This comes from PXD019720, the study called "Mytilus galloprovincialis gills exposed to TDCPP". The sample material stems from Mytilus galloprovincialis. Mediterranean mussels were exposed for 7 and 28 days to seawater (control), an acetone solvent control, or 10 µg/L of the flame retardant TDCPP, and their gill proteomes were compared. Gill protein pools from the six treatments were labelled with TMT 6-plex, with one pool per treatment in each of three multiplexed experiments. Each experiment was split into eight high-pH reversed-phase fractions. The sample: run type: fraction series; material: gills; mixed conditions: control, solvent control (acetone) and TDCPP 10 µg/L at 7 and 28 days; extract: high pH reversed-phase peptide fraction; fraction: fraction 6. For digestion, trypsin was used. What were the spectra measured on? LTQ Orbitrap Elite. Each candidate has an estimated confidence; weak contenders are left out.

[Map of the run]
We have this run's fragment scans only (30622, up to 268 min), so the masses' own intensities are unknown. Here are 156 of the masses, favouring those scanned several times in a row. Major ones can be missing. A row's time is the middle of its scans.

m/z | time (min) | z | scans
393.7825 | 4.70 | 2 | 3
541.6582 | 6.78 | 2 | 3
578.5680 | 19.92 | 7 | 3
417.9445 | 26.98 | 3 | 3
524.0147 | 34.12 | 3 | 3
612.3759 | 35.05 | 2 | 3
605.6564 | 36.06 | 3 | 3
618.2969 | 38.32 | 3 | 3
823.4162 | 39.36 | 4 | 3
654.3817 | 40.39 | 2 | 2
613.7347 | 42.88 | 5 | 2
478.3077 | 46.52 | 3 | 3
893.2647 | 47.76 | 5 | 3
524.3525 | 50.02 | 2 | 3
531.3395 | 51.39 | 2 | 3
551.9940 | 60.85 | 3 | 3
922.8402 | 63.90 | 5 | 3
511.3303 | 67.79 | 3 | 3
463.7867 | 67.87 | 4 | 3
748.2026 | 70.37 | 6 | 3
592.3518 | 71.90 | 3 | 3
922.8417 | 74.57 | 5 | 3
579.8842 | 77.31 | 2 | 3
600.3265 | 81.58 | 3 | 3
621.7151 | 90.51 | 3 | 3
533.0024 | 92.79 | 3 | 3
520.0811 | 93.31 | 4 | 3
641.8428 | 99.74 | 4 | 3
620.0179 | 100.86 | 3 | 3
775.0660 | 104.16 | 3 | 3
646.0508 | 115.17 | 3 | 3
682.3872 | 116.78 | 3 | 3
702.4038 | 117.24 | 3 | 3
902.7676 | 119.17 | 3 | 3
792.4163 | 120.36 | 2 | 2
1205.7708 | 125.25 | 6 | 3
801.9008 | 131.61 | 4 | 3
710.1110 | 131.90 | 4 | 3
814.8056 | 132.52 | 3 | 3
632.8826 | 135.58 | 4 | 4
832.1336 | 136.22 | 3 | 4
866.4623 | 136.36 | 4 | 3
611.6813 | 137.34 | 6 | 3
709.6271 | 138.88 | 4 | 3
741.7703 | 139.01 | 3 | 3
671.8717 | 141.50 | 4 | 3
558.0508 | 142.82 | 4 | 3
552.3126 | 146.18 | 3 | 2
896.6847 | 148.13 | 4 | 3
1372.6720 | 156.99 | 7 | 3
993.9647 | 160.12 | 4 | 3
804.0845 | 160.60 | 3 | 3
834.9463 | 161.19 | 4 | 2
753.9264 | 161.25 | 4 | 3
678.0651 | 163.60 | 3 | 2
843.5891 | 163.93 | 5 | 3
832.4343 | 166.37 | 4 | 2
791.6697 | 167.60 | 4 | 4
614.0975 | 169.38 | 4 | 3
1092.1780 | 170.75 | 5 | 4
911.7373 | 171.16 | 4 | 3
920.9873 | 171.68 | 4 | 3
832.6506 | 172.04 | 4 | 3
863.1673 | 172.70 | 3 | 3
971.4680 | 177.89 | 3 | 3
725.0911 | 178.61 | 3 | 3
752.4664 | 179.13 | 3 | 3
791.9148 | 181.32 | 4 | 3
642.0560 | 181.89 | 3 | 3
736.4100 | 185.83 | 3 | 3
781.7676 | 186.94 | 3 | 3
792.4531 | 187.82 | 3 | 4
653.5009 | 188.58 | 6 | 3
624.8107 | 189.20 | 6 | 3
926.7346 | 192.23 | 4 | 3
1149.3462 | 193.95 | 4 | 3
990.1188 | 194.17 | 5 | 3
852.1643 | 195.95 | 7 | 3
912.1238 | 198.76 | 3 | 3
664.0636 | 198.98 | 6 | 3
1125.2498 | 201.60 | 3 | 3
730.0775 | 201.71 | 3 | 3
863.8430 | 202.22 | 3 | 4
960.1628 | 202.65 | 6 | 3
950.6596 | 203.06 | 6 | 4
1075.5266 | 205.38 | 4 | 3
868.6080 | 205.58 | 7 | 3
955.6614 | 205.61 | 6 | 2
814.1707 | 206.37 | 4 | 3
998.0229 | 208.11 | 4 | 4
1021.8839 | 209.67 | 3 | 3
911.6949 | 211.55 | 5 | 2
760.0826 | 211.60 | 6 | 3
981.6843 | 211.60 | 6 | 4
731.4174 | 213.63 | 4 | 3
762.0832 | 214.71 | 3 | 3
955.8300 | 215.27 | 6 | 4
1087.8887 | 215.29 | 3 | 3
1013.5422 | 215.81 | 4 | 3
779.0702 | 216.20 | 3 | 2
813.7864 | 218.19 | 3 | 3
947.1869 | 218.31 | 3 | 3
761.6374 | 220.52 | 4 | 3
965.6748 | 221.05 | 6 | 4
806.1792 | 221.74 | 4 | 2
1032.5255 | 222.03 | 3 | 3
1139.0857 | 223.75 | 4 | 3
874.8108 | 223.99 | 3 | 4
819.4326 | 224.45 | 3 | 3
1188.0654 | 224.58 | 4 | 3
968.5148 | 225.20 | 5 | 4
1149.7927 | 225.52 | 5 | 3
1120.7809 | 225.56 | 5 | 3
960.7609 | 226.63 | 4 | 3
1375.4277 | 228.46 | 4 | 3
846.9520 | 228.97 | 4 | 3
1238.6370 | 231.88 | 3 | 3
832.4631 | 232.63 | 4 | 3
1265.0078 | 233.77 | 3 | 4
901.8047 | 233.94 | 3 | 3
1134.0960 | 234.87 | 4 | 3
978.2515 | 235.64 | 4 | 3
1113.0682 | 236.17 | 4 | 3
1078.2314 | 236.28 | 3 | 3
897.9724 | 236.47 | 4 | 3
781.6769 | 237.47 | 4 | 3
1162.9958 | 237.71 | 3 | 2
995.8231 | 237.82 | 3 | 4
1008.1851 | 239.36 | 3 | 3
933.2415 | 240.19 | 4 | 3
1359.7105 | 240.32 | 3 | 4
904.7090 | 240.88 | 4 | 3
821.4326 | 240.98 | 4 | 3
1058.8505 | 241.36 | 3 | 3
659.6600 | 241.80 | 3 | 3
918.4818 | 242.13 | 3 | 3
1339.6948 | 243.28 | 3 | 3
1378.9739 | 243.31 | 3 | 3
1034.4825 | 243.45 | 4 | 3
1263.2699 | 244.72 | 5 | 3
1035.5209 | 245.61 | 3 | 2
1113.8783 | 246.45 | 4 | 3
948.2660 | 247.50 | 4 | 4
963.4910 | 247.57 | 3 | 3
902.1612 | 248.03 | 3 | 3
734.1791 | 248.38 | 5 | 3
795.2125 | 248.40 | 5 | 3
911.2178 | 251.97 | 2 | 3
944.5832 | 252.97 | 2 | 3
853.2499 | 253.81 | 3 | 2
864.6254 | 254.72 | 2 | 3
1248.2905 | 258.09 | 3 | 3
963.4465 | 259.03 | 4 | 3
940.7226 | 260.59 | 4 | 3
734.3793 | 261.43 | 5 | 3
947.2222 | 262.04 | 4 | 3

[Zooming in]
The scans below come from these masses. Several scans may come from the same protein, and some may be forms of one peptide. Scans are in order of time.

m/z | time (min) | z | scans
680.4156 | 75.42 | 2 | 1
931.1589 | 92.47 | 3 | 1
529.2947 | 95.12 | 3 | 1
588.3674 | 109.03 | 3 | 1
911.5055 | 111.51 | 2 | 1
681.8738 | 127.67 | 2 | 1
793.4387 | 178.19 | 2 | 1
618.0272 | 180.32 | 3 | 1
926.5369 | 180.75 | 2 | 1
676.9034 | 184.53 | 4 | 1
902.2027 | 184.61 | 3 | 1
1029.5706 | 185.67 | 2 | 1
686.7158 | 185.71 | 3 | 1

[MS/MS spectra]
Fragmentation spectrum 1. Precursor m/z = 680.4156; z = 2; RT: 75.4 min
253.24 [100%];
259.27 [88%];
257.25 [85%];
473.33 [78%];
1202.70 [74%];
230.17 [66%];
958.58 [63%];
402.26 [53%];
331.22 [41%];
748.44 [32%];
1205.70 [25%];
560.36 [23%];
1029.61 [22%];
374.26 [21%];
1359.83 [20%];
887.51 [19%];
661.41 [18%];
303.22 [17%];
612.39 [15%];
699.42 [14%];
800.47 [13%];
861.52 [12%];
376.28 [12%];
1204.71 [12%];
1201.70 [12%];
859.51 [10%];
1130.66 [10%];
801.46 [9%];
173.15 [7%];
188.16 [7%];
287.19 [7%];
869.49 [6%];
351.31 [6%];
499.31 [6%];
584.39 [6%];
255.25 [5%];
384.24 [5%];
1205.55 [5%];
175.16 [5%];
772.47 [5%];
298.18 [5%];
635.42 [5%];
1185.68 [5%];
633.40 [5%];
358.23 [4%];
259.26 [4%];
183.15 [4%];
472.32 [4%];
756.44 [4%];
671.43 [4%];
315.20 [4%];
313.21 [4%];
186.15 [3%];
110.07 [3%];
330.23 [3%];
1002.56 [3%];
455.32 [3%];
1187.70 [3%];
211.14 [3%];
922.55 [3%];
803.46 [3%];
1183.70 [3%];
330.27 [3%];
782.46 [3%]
Proposed sequence: (+229.16)-TAPLSTSPK(+229.16) [almost certain]
Interpreted peaks: y_2 = 473.33, whole tag = 230.17, y_7 = 958.58, b_2 = 402.26, b_1 = 331.22, y_5 = 748.44, y_3 = 560.36, y_8 = 1029.61, a_2 = 374.26, p = 1359.83, b_7 = 887.51, y_4 = 661.41, a_1 = 303.22, b_4 = 612.39, b_5 = 699.42, b_6 = 800.47, y_6 = 861.52, y_1 = 376.28, a_7 = 859.51, b_7-H2O = 869.49, b_3 = 499.31, a_4 = 584.39, b_2-H2O = 384.24, a_6 = 772.47, internal PLS = 298.18, internal PL-CO = 183.15, a_5 = 671.43, y_2-H2O = 455.32, internal PL = 211.14, b_6-H2O = 782.46

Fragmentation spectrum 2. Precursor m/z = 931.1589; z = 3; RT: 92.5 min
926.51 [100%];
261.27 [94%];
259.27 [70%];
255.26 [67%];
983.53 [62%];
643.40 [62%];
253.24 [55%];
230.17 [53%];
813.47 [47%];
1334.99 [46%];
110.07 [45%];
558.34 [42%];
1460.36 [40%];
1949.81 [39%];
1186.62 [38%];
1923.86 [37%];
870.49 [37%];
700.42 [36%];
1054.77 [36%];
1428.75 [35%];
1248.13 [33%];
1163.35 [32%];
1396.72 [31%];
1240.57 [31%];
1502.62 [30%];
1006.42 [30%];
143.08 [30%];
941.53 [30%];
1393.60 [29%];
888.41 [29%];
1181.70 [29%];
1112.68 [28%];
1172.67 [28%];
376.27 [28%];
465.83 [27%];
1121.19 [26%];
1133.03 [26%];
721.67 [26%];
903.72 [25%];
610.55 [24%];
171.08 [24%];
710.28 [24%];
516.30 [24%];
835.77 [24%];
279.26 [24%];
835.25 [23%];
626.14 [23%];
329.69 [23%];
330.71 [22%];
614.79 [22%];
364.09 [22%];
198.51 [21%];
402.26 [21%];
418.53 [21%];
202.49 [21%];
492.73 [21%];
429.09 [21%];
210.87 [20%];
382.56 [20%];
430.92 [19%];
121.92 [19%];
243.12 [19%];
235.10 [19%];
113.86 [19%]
Proposed sequence: (+229.16)-SIQGPTGATGSP(+15.99)GVQGPAGP(+15.99)P(+15.99)GPP(+15.99)GK(+229.16) [less likely]
Interpreted peaks: y_7 = 926.51, y_8 = 983.53, y_4 = 643.40, whole tag = 230.17, b_6 = 813.47, b_3 = 558.34, b_11 = 1186.62, b_7 = 870.49, y_5 = 700.42, b_8 = 941.53, y_1 = 376.27

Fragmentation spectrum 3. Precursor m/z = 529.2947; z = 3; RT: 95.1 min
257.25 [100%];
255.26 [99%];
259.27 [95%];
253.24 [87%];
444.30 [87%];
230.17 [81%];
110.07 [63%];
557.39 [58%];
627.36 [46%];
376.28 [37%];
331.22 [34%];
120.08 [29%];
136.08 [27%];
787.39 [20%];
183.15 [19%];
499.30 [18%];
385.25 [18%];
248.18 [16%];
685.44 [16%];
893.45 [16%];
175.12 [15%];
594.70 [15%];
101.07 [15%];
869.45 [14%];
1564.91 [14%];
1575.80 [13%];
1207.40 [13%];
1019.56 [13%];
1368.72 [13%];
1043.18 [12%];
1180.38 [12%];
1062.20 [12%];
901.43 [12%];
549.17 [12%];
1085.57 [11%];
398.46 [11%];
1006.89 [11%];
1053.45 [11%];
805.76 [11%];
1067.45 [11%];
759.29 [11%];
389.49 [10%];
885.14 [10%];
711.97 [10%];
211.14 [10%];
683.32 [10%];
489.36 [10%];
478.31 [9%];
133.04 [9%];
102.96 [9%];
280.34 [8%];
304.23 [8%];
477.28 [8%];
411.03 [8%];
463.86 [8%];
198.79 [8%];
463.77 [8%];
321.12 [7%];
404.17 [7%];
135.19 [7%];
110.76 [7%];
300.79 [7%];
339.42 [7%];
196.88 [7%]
Proposed sequence: (+229.16)-TLIQNC(+57.02)GANPIR [almost certain]
Interpreted peaks: b_2 = 444.30, whole tag = 230.17, b_3 = 557.39, y_6 = 627.36, b_1 = 331.22, y_7 = 787.39, y_4 = 499.30, y_3 = 385.25, b_4 = 685.44, y_1 = 175.12, imm. Q = 101.07, y_8 = 901.43, imm. C(cam) = 133.04

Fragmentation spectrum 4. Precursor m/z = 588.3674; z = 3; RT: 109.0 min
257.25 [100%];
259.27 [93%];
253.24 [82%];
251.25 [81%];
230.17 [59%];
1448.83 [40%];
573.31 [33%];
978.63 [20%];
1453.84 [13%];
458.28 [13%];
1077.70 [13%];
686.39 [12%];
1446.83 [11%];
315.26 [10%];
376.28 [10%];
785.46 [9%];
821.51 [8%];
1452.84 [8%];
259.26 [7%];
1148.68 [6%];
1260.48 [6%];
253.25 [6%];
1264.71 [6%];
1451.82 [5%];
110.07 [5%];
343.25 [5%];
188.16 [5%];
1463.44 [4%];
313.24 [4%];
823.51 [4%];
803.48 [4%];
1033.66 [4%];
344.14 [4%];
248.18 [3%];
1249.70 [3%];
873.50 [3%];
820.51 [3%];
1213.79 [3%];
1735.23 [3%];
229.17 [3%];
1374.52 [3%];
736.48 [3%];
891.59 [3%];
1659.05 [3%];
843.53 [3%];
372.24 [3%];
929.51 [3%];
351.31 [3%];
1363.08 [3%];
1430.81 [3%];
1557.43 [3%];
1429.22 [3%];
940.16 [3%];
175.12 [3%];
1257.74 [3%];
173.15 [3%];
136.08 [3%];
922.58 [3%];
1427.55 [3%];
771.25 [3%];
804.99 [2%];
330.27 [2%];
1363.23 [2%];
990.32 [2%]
Proposed sequence: (+229.16)-IDDIVSGTK(+229.16)K(+229.16) [almost certain]
Interpreted peaks: whole tag = 230.17, b_3 = 573.31, y_5 = 978.63, b_2 = 458.28, y_6 = 1077.70, b_4 = 686.39, a_1 = 315.26, y_1 = 376.28, b_5 = 785.46, b_1 = 343.25, y_4 = 891.59, b_7 = 929.51

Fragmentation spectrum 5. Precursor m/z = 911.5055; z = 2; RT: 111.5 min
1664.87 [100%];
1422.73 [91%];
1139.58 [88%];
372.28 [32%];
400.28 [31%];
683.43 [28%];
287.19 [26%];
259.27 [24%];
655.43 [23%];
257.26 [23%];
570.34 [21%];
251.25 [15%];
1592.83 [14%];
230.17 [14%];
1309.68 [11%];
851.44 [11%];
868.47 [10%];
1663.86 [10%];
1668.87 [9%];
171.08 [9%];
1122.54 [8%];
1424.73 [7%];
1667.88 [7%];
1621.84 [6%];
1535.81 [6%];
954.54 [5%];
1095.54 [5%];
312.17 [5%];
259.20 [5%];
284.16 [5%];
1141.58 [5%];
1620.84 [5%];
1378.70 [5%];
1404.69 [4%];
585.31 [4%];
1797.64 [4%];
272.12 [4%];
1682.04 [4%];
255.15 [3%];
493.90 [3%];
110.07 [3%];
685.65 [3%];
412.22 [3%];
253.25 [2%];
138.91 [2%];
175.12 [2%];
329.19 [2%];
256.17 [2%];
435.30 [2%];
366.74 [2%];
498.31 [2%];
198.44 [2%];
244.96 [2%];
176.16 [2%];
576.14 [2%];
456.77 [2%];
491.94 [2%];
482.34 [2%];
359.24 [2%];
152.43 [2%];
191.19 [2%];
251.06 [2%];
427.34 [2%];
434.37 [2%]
Proposed sequence: (+229.16)-GLP(+15.99)GIP(+15.99)GTP(+15.99)GIGAQGPR [more likely than not]
Interpreted peaks: y_15 = 1422.73, y_12 = 1139.58, a_2 = 372.28, b_2 = 400.28, b_5 = 683.43, b_1 = 287.19, a_5 = 655.43, b_4 = 570.34, whole tag = 230.17, y_14 = 1309.68, y_9-NH3 = 851.44, y_9 = 868.47, internal P(+15.99)G = 171.08, y_12-NH3 = 1122.54, y_16 = 1535.81, b_8 = 954.54, y_3-NH3 = 312.17, a_1 = 259.20, internal LP(+15.99)G = 284.16, y_6 = 585.31, internal P(+15.99)GT = 272.12, y_2-NH3 = 255.15, internal P(+15.99)GIGA = 412.22, y_1 = 175.12, y_3 = 329.19

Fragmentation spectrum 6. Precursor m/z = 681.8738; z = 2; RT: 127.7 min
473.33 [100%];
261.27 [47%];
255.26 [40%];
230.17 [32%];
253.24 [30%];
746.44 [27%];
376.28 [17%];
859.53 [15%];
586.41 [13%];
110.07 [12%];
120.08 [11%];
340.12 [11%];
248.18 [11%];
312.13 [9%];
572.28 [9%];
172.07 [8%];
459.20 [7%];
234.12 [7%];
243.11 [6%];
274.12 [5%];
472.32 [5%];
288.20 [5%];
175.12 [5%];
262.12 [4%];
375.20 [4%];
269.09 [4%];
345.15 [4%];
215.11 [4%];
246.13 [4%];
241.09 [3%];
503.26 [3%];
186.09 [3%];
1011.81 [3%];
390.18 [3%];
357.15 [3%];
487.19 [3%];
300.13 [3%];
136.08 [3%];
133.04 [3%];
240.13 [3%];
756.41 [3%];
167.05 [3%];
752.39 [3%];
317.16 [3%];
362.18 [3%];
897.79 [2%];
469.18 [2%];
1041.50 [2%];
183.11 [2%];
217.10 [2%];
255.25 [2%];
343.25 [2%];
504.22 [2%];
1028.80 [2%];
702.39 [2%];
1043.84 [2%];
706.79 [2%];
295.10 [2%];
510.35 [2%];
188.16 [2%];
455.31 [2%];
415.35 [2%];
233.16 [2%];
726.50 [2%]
Proposed sequence: GGGANFLC(+57.02)LPK(+229.16) [almost certain]
Interpreted peaks: y_2 = 473.33, whole tag = 230.17, y_4 = 746.44, y_1 = 376.28, y_5 = 859.53, y_3 = 586.41, imm. F = 120.08, b_5-NH3 = 340.12, b_3 = 172.07, b_4 = 243.11, internal NFL = 375.20, a_4 = 215.11, internal GGA = 186.09, internal GANF = 390.18, b_5 = 357.15, b_6-NH3 = 487.19, internal GGAN = 300.13, imm. C(cam) = 133.04, b_6 = 504.22

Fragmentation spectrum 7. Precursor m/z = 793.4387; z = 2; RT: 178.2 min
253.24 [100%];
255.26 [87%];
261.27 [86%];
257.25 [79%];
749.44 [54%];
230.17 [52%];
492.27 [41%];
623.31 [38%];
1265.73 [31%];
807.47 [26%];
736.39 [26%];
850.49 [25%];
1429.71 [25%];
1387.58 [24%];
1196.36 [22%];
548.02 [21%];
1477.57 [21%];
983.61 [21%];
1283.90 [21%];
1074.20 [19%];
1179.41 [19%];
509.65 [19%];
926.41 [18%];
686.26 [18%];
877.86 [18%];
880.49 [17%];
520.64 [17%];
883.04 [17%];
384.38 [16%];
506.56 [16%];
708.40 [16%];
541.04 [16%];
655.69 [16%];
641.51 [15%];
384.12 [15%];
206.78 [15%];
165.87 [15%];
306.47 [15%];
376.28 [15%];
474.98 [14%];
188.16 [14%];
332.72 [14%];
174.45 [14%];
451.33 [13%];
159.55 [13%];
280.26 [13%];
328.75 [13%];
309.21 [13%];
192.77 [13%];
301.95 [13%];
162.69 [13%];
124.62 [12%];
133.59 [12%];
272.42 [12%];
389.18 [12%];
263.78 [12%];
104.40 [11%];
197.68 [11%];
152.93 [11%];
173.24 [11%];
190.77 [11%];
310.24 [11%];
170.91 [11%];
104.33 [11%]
Proposed sequence: (+229.16)-FDMITPFEK(+229.16) [highly likely]
Interpreted peaks: y_4 = 749.44, whole tag = 230.17, b_2 = 492.27, b_3 = 623.31, b_4 = 736.39, y_5 = 850.49, a_4 = 708.40, y_1 = 376.28

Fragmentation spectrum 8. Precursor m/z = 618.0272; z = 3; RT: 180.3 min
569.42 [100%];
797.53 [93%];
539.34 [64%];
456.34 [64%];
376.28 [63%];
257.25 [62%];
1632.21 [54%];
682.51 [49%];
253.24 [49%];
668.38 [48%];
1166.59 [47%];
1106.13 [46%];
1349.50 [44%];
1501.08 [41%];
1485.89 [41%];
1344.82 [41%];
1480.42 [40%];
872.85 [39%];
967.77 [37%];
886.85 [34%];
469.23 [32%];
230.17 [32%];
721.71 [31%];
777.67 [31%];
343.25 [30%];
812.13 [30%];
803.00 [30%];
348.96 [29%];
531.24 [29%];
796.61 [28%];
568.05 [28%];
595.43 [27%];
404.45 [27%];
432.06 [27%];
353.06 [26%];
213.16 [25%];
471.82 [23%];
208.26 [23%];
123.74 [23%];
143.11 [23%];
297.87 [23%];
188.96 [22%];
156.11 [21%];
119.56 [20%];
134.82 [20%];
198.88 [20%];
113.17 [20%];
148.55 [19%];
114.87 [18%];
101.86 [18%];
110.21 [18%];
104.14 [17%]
Proposed sequence: (+229.16)-ILLLDC(+57.02)NLEYK(+229.16) [almost certain]
Interpreted peaks: b_3 = 569.42, b_5 = 797.53, y_2 = 539.34, b_2 = 456.34, y_1 = 376.28, b_4 = 682.51, y_3 = 668.38, whole tag = 230.17, b_1 = 343.25

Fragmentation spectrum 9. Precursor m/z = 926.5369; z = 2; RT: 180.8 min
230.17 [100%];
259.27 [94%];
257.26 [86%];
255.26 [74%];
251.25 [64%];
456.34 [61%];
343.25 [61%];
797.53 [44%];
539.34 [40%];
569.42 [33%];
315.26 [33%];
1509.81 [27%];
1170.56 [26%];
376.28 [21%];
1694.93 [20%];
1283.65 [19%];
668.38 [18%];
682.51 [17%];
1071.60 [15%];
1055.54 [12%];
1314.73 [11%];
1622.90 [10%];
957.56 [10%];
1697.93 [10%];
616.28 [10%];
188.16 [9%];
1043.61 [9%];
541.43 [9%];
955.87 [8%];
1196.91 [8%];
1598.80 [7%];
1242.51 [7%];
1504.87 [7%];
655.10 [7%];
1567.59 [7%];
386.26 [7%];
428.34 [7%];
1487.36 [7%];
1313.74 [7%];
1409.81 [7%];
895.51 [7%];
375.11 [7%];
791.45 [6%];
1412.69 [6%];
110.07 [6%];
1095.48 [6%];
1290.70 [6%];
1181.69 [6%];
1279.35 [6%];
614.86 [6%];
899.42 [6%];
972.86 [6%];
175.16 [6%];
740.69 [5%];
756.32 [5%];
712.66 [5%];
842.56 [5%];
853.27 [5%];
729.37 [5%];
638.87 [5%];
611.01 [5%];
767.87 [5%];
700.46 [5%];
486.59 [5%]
The same neutral mass as scan 8, at another charge and at about the same time. The peaks in common include scan 8's b_1, b_2, b_3, b_4, b_5, y_1, y_2 and y_3.
Proposed sequence: (+229.16)-ILLLDC(+57.02)NLEYK(+229.16) [almost certain]
Interpreted peaks: whole tag = 230.17, b_2 = 456.34, b_1 = 343.25, b_5 = 797.53, y_2 = 539.34, b_3 = 569.42, a_1 = 315.26, y_10 = 1509.81, y_7 = 1170.56, y_1 = 376.28, y_8 = 1283.65, y_3 = 668.38, b_4 = 682.51, b_7 = 1071.60, y_6 = 1055.54, b_6 = 957.56, a_7 = 1043.61, a_3 = 541.43, a_2 = 428.34, b_9 = 1313.74, y_5 = 895.51

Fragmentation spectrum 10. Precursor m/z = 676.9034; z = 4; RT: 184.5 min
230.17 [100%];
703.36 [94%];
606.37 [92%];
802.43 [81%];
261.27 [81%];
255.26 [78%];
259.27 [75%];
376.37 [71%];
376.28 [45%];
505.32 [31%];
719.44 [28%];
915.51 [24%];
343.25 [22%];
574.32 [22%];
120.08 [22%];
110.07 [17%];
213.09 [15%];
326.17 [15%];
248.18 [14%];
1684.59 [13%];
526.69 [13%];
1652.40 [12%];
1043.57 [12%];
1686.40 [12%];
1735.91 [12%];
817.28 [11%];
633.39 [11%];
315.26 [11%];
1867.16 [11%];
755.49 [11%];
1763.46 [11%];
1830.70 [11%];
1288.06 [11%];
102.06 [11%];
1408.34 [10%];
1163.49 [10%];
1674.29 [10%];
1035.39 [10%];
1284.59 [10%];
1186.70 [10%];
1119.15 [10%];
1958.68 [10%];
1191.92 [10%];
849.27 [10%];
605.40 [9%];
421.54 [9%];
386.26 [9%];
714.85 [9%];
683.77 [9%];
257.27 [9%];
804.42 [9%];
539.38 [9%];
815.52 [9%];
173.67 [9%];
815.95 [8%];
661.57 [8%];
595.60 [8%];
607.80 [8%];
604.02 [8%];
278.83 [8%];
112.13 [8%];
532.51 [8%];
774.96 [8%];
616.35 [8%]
Proposed sequence: (+229.16)-IC(+57.02)AEVIQFK(+229.16)PDLIITEK(+229.16) [almost certain]
Interpreted peaks: whole tag = 230.17, b_4 = 703.36, y_3 = 606.37, b_5 = 802.43, y_1 = 376.28, y_2 = 505.32, y_4 = 719.44, b_6 = 915.51, b_1 = 343.25, b_3 = 574.32, imm. F = 120.08, internal PDL = 326.17, b_7 = 1043.57, internal QFK(+229.16) = 633.39, a_1 = 315.26, imm. E = 102.06

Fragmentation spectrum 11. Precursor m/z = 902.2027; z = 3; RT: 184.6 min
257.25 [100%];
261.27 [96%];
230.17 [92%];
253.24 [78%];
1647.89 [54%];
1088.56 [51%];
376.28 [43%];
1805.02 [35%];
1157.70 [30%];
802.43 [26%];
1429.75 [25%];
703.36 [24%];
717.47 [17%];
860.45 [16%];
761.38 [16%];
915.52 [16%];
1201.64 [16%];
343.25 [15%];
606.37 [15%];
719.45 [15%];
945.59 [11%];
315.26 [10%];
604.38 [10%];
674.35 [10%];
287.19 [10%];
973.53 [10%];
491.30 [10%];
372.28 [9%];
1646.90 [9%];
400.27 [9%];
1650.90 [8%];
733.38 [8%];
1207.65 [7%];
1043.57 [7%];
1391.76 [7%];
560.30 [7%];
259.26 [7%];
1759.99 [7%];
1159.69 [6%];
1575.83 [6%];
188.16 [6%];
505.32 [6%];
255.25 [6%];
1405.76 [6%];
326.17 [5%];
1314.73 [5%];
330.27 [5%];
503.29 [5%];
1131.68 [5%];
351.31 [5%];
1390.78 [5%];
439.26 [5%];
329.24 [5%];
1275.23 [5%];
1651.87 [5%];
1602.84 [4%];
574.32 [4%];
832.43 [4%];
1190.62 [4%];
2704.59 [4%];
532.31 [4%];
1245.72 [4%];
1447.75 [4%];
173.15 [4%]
The same neutral mass as scan 10, at another charge and at about the same time. The peaks in common include scan 10's b_4, b_5, b_6, b_7, y_1, y_2, y_3 and y_4.
Proposed sequence: (+229.16)-IC(+57.02)AEVIQFK(+229.16)PDLIITEK(+229.16) [almost certain]
Interpreted peaks: whole tag = 230.17, y_1 = 376.28, y_8 = 1157.70, b_5 = 802.43, b_4 = 703.36, b_6 = 915.52, b_1 = 343.25, y_3 = 606.37, y_4 = 719.45, a_1 = 315.26, b_7 = 1043.57, b_11 = 1759.99, y_2 = 505.32, internal PDL = 326.17, b_2 = 503.29, internal PDLI = 439.26, b_3 = 574.32, p = 2704.59

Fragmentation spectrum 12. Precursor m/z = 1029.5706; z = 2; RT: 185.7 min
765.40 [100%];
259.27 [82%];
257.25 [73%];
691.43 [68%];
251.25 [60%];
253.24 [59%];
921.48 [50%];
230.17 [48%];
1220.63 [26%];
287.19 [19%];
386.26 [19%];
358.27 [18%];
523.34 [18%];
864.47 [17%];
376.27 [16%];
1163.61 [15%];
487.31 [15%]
Proposed sequence: (+229.16)-GVTYDVGLEGFPAFK(+229.16) [almost certain]
Interpreted peaks: b_5 = 765.40, y_4 = 691.43, b_7 = 921.48, whole tag = 230.17, b_10 = 1220.63, b_1 = 287.19, b_2 = 386.26, a_2 = 358.27, y_2 = 523.34, b_6 = 864.47, y_1 = 376.27, b_9 = 1163.61, b_3 = 487.31

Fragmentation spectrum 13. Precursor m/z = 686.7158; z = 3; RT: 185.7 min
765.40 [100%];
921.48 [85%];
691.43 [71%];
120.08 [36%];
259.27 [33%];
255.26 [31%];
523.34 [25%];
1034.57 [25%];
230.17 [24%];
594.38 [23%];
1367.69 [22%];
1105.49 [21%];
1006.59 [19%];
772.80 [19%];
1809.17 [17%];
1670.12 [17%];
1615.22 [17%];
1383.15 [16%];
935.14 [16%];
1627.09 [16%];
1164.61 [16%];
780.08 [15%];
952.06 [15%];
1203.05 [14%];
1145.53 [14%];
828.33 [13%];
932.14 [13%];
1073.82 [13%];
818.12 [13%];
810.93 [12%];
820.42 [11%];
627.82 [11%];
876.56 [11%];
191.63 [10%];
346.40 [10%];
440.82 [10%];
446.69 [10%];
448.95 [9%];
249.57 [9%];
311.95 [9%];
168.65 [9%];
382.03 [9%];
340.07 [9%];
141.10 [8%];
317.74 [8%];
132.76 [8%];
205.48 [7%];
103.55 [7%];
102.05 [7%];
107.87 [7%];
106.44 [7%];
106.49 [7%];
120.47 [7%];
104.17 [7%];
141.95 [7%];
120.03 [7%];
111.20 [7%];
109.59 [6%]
Same neutral mass as scan 12, at another charge and at about the same time. The peaks in common include scan 12's b_5, b_7, y_2 and y_4.
Proposed sequence: (+229.16)-GVTYDVGLEGFPAFK(+229.16) [highly likely]
Interpreted peaks: b_5 = 765.40, b_7 = 921.48, y_4 = 691.43, imm. F = 120.08, y_2 = 523.34, b_8 = 1034.57, whole tag = 230.17, y_3 = 594.38, b_11 = 1367.69, imm. E = 102.05

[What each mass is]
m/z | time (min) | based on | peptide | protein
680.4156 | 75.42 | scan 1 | (+229.16)-TAPLSTSPK(+229.16) | Uncharacterized protein (A0A8B6FSV1)
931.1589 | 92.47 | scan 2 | (+229.16)-SIQGPTGATGSP(+15.99)GVQGPAGP(+15.99)P(+15.99)GPP(+15.99)GK(+229.16) (only a guess) | Collagen, type XVIII, alpha (A0A8B6F802), if the peptide is right
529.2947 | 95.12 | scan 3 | (+229.16)-TLIQNC(+57.02)GANPIR | T-complex protein 1 subunit gamma (A0A8B6E7D7)
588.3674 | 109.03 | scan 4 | (+229.16)-IDDIVSGTK(+229.16)K(+229.16) | T-complex protein 1 subunit gamma (A0A8B6E7D7)
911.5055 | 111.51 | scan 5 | (+229.16)-GLP(+15.99)GIP(+15.99)GTP(+15.99)GIGAQGPR (uncertain) | Collagen, type XVIII, alpha (A0A8B6F802), if the peptide is right
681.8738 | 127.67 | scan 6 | GGGANFLC(+57.02)LPK(+229.16) | Short-chain collagen C4-like (A0A8B6FC70)
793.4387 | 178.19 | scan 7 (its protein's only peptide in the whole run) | (+229.16)-FDMITPFEK(+229.16) | VWFD domain-containing protein (A0A8B6DL53) (rests on one peptide)
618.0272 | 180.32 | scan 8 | (+229.16)-ILLLDC(+57.02)NLEYK(+229.16) | T-complex protein 1 subunit gamma (A0A8B6E7D7)
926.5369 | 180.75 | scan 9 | (+229.16)-ILLLDC(+57.02)NLEYK(+229.16) | T-complex protein 1 subunit gamma (A0A8B6E7D7)
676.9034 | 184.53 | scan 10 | (+229.16)-IC(+57.02)AEVIQFK(+229.16)PDLIITEK(+229.16) | T-complex protein 1 subunit gamma (A0A8B6E7D7)
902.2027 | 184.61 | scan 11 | (+229.16)-IC(+57.02)AEVIQFK(+229.16)PDLIITEK(+229.16) | T-complex protein 1 subunit gamma (A0A8B6E7D7)
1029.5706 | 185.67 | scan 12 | (+229.16)-GVTYDVGLEGFPAFK(+229.16) | Collagen, type XVIII, alpha (A0A8B6F802)
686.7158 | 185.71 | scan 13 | (+229.16)-GVTYDVGLEGFPAFK(+229.16) | Collagen, type XVIII, alpha (A0A8B6F802)

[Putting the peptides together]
- Scans 3, 4, 8, 9, 10 and 11: 4 peptides of T-complex protein 1 subunit gamma (MGAL_10B045518, A0A8B6E7D7). These scans cover residues 228-238, 268-284, 440-451 and 509-518 of its 540 residues.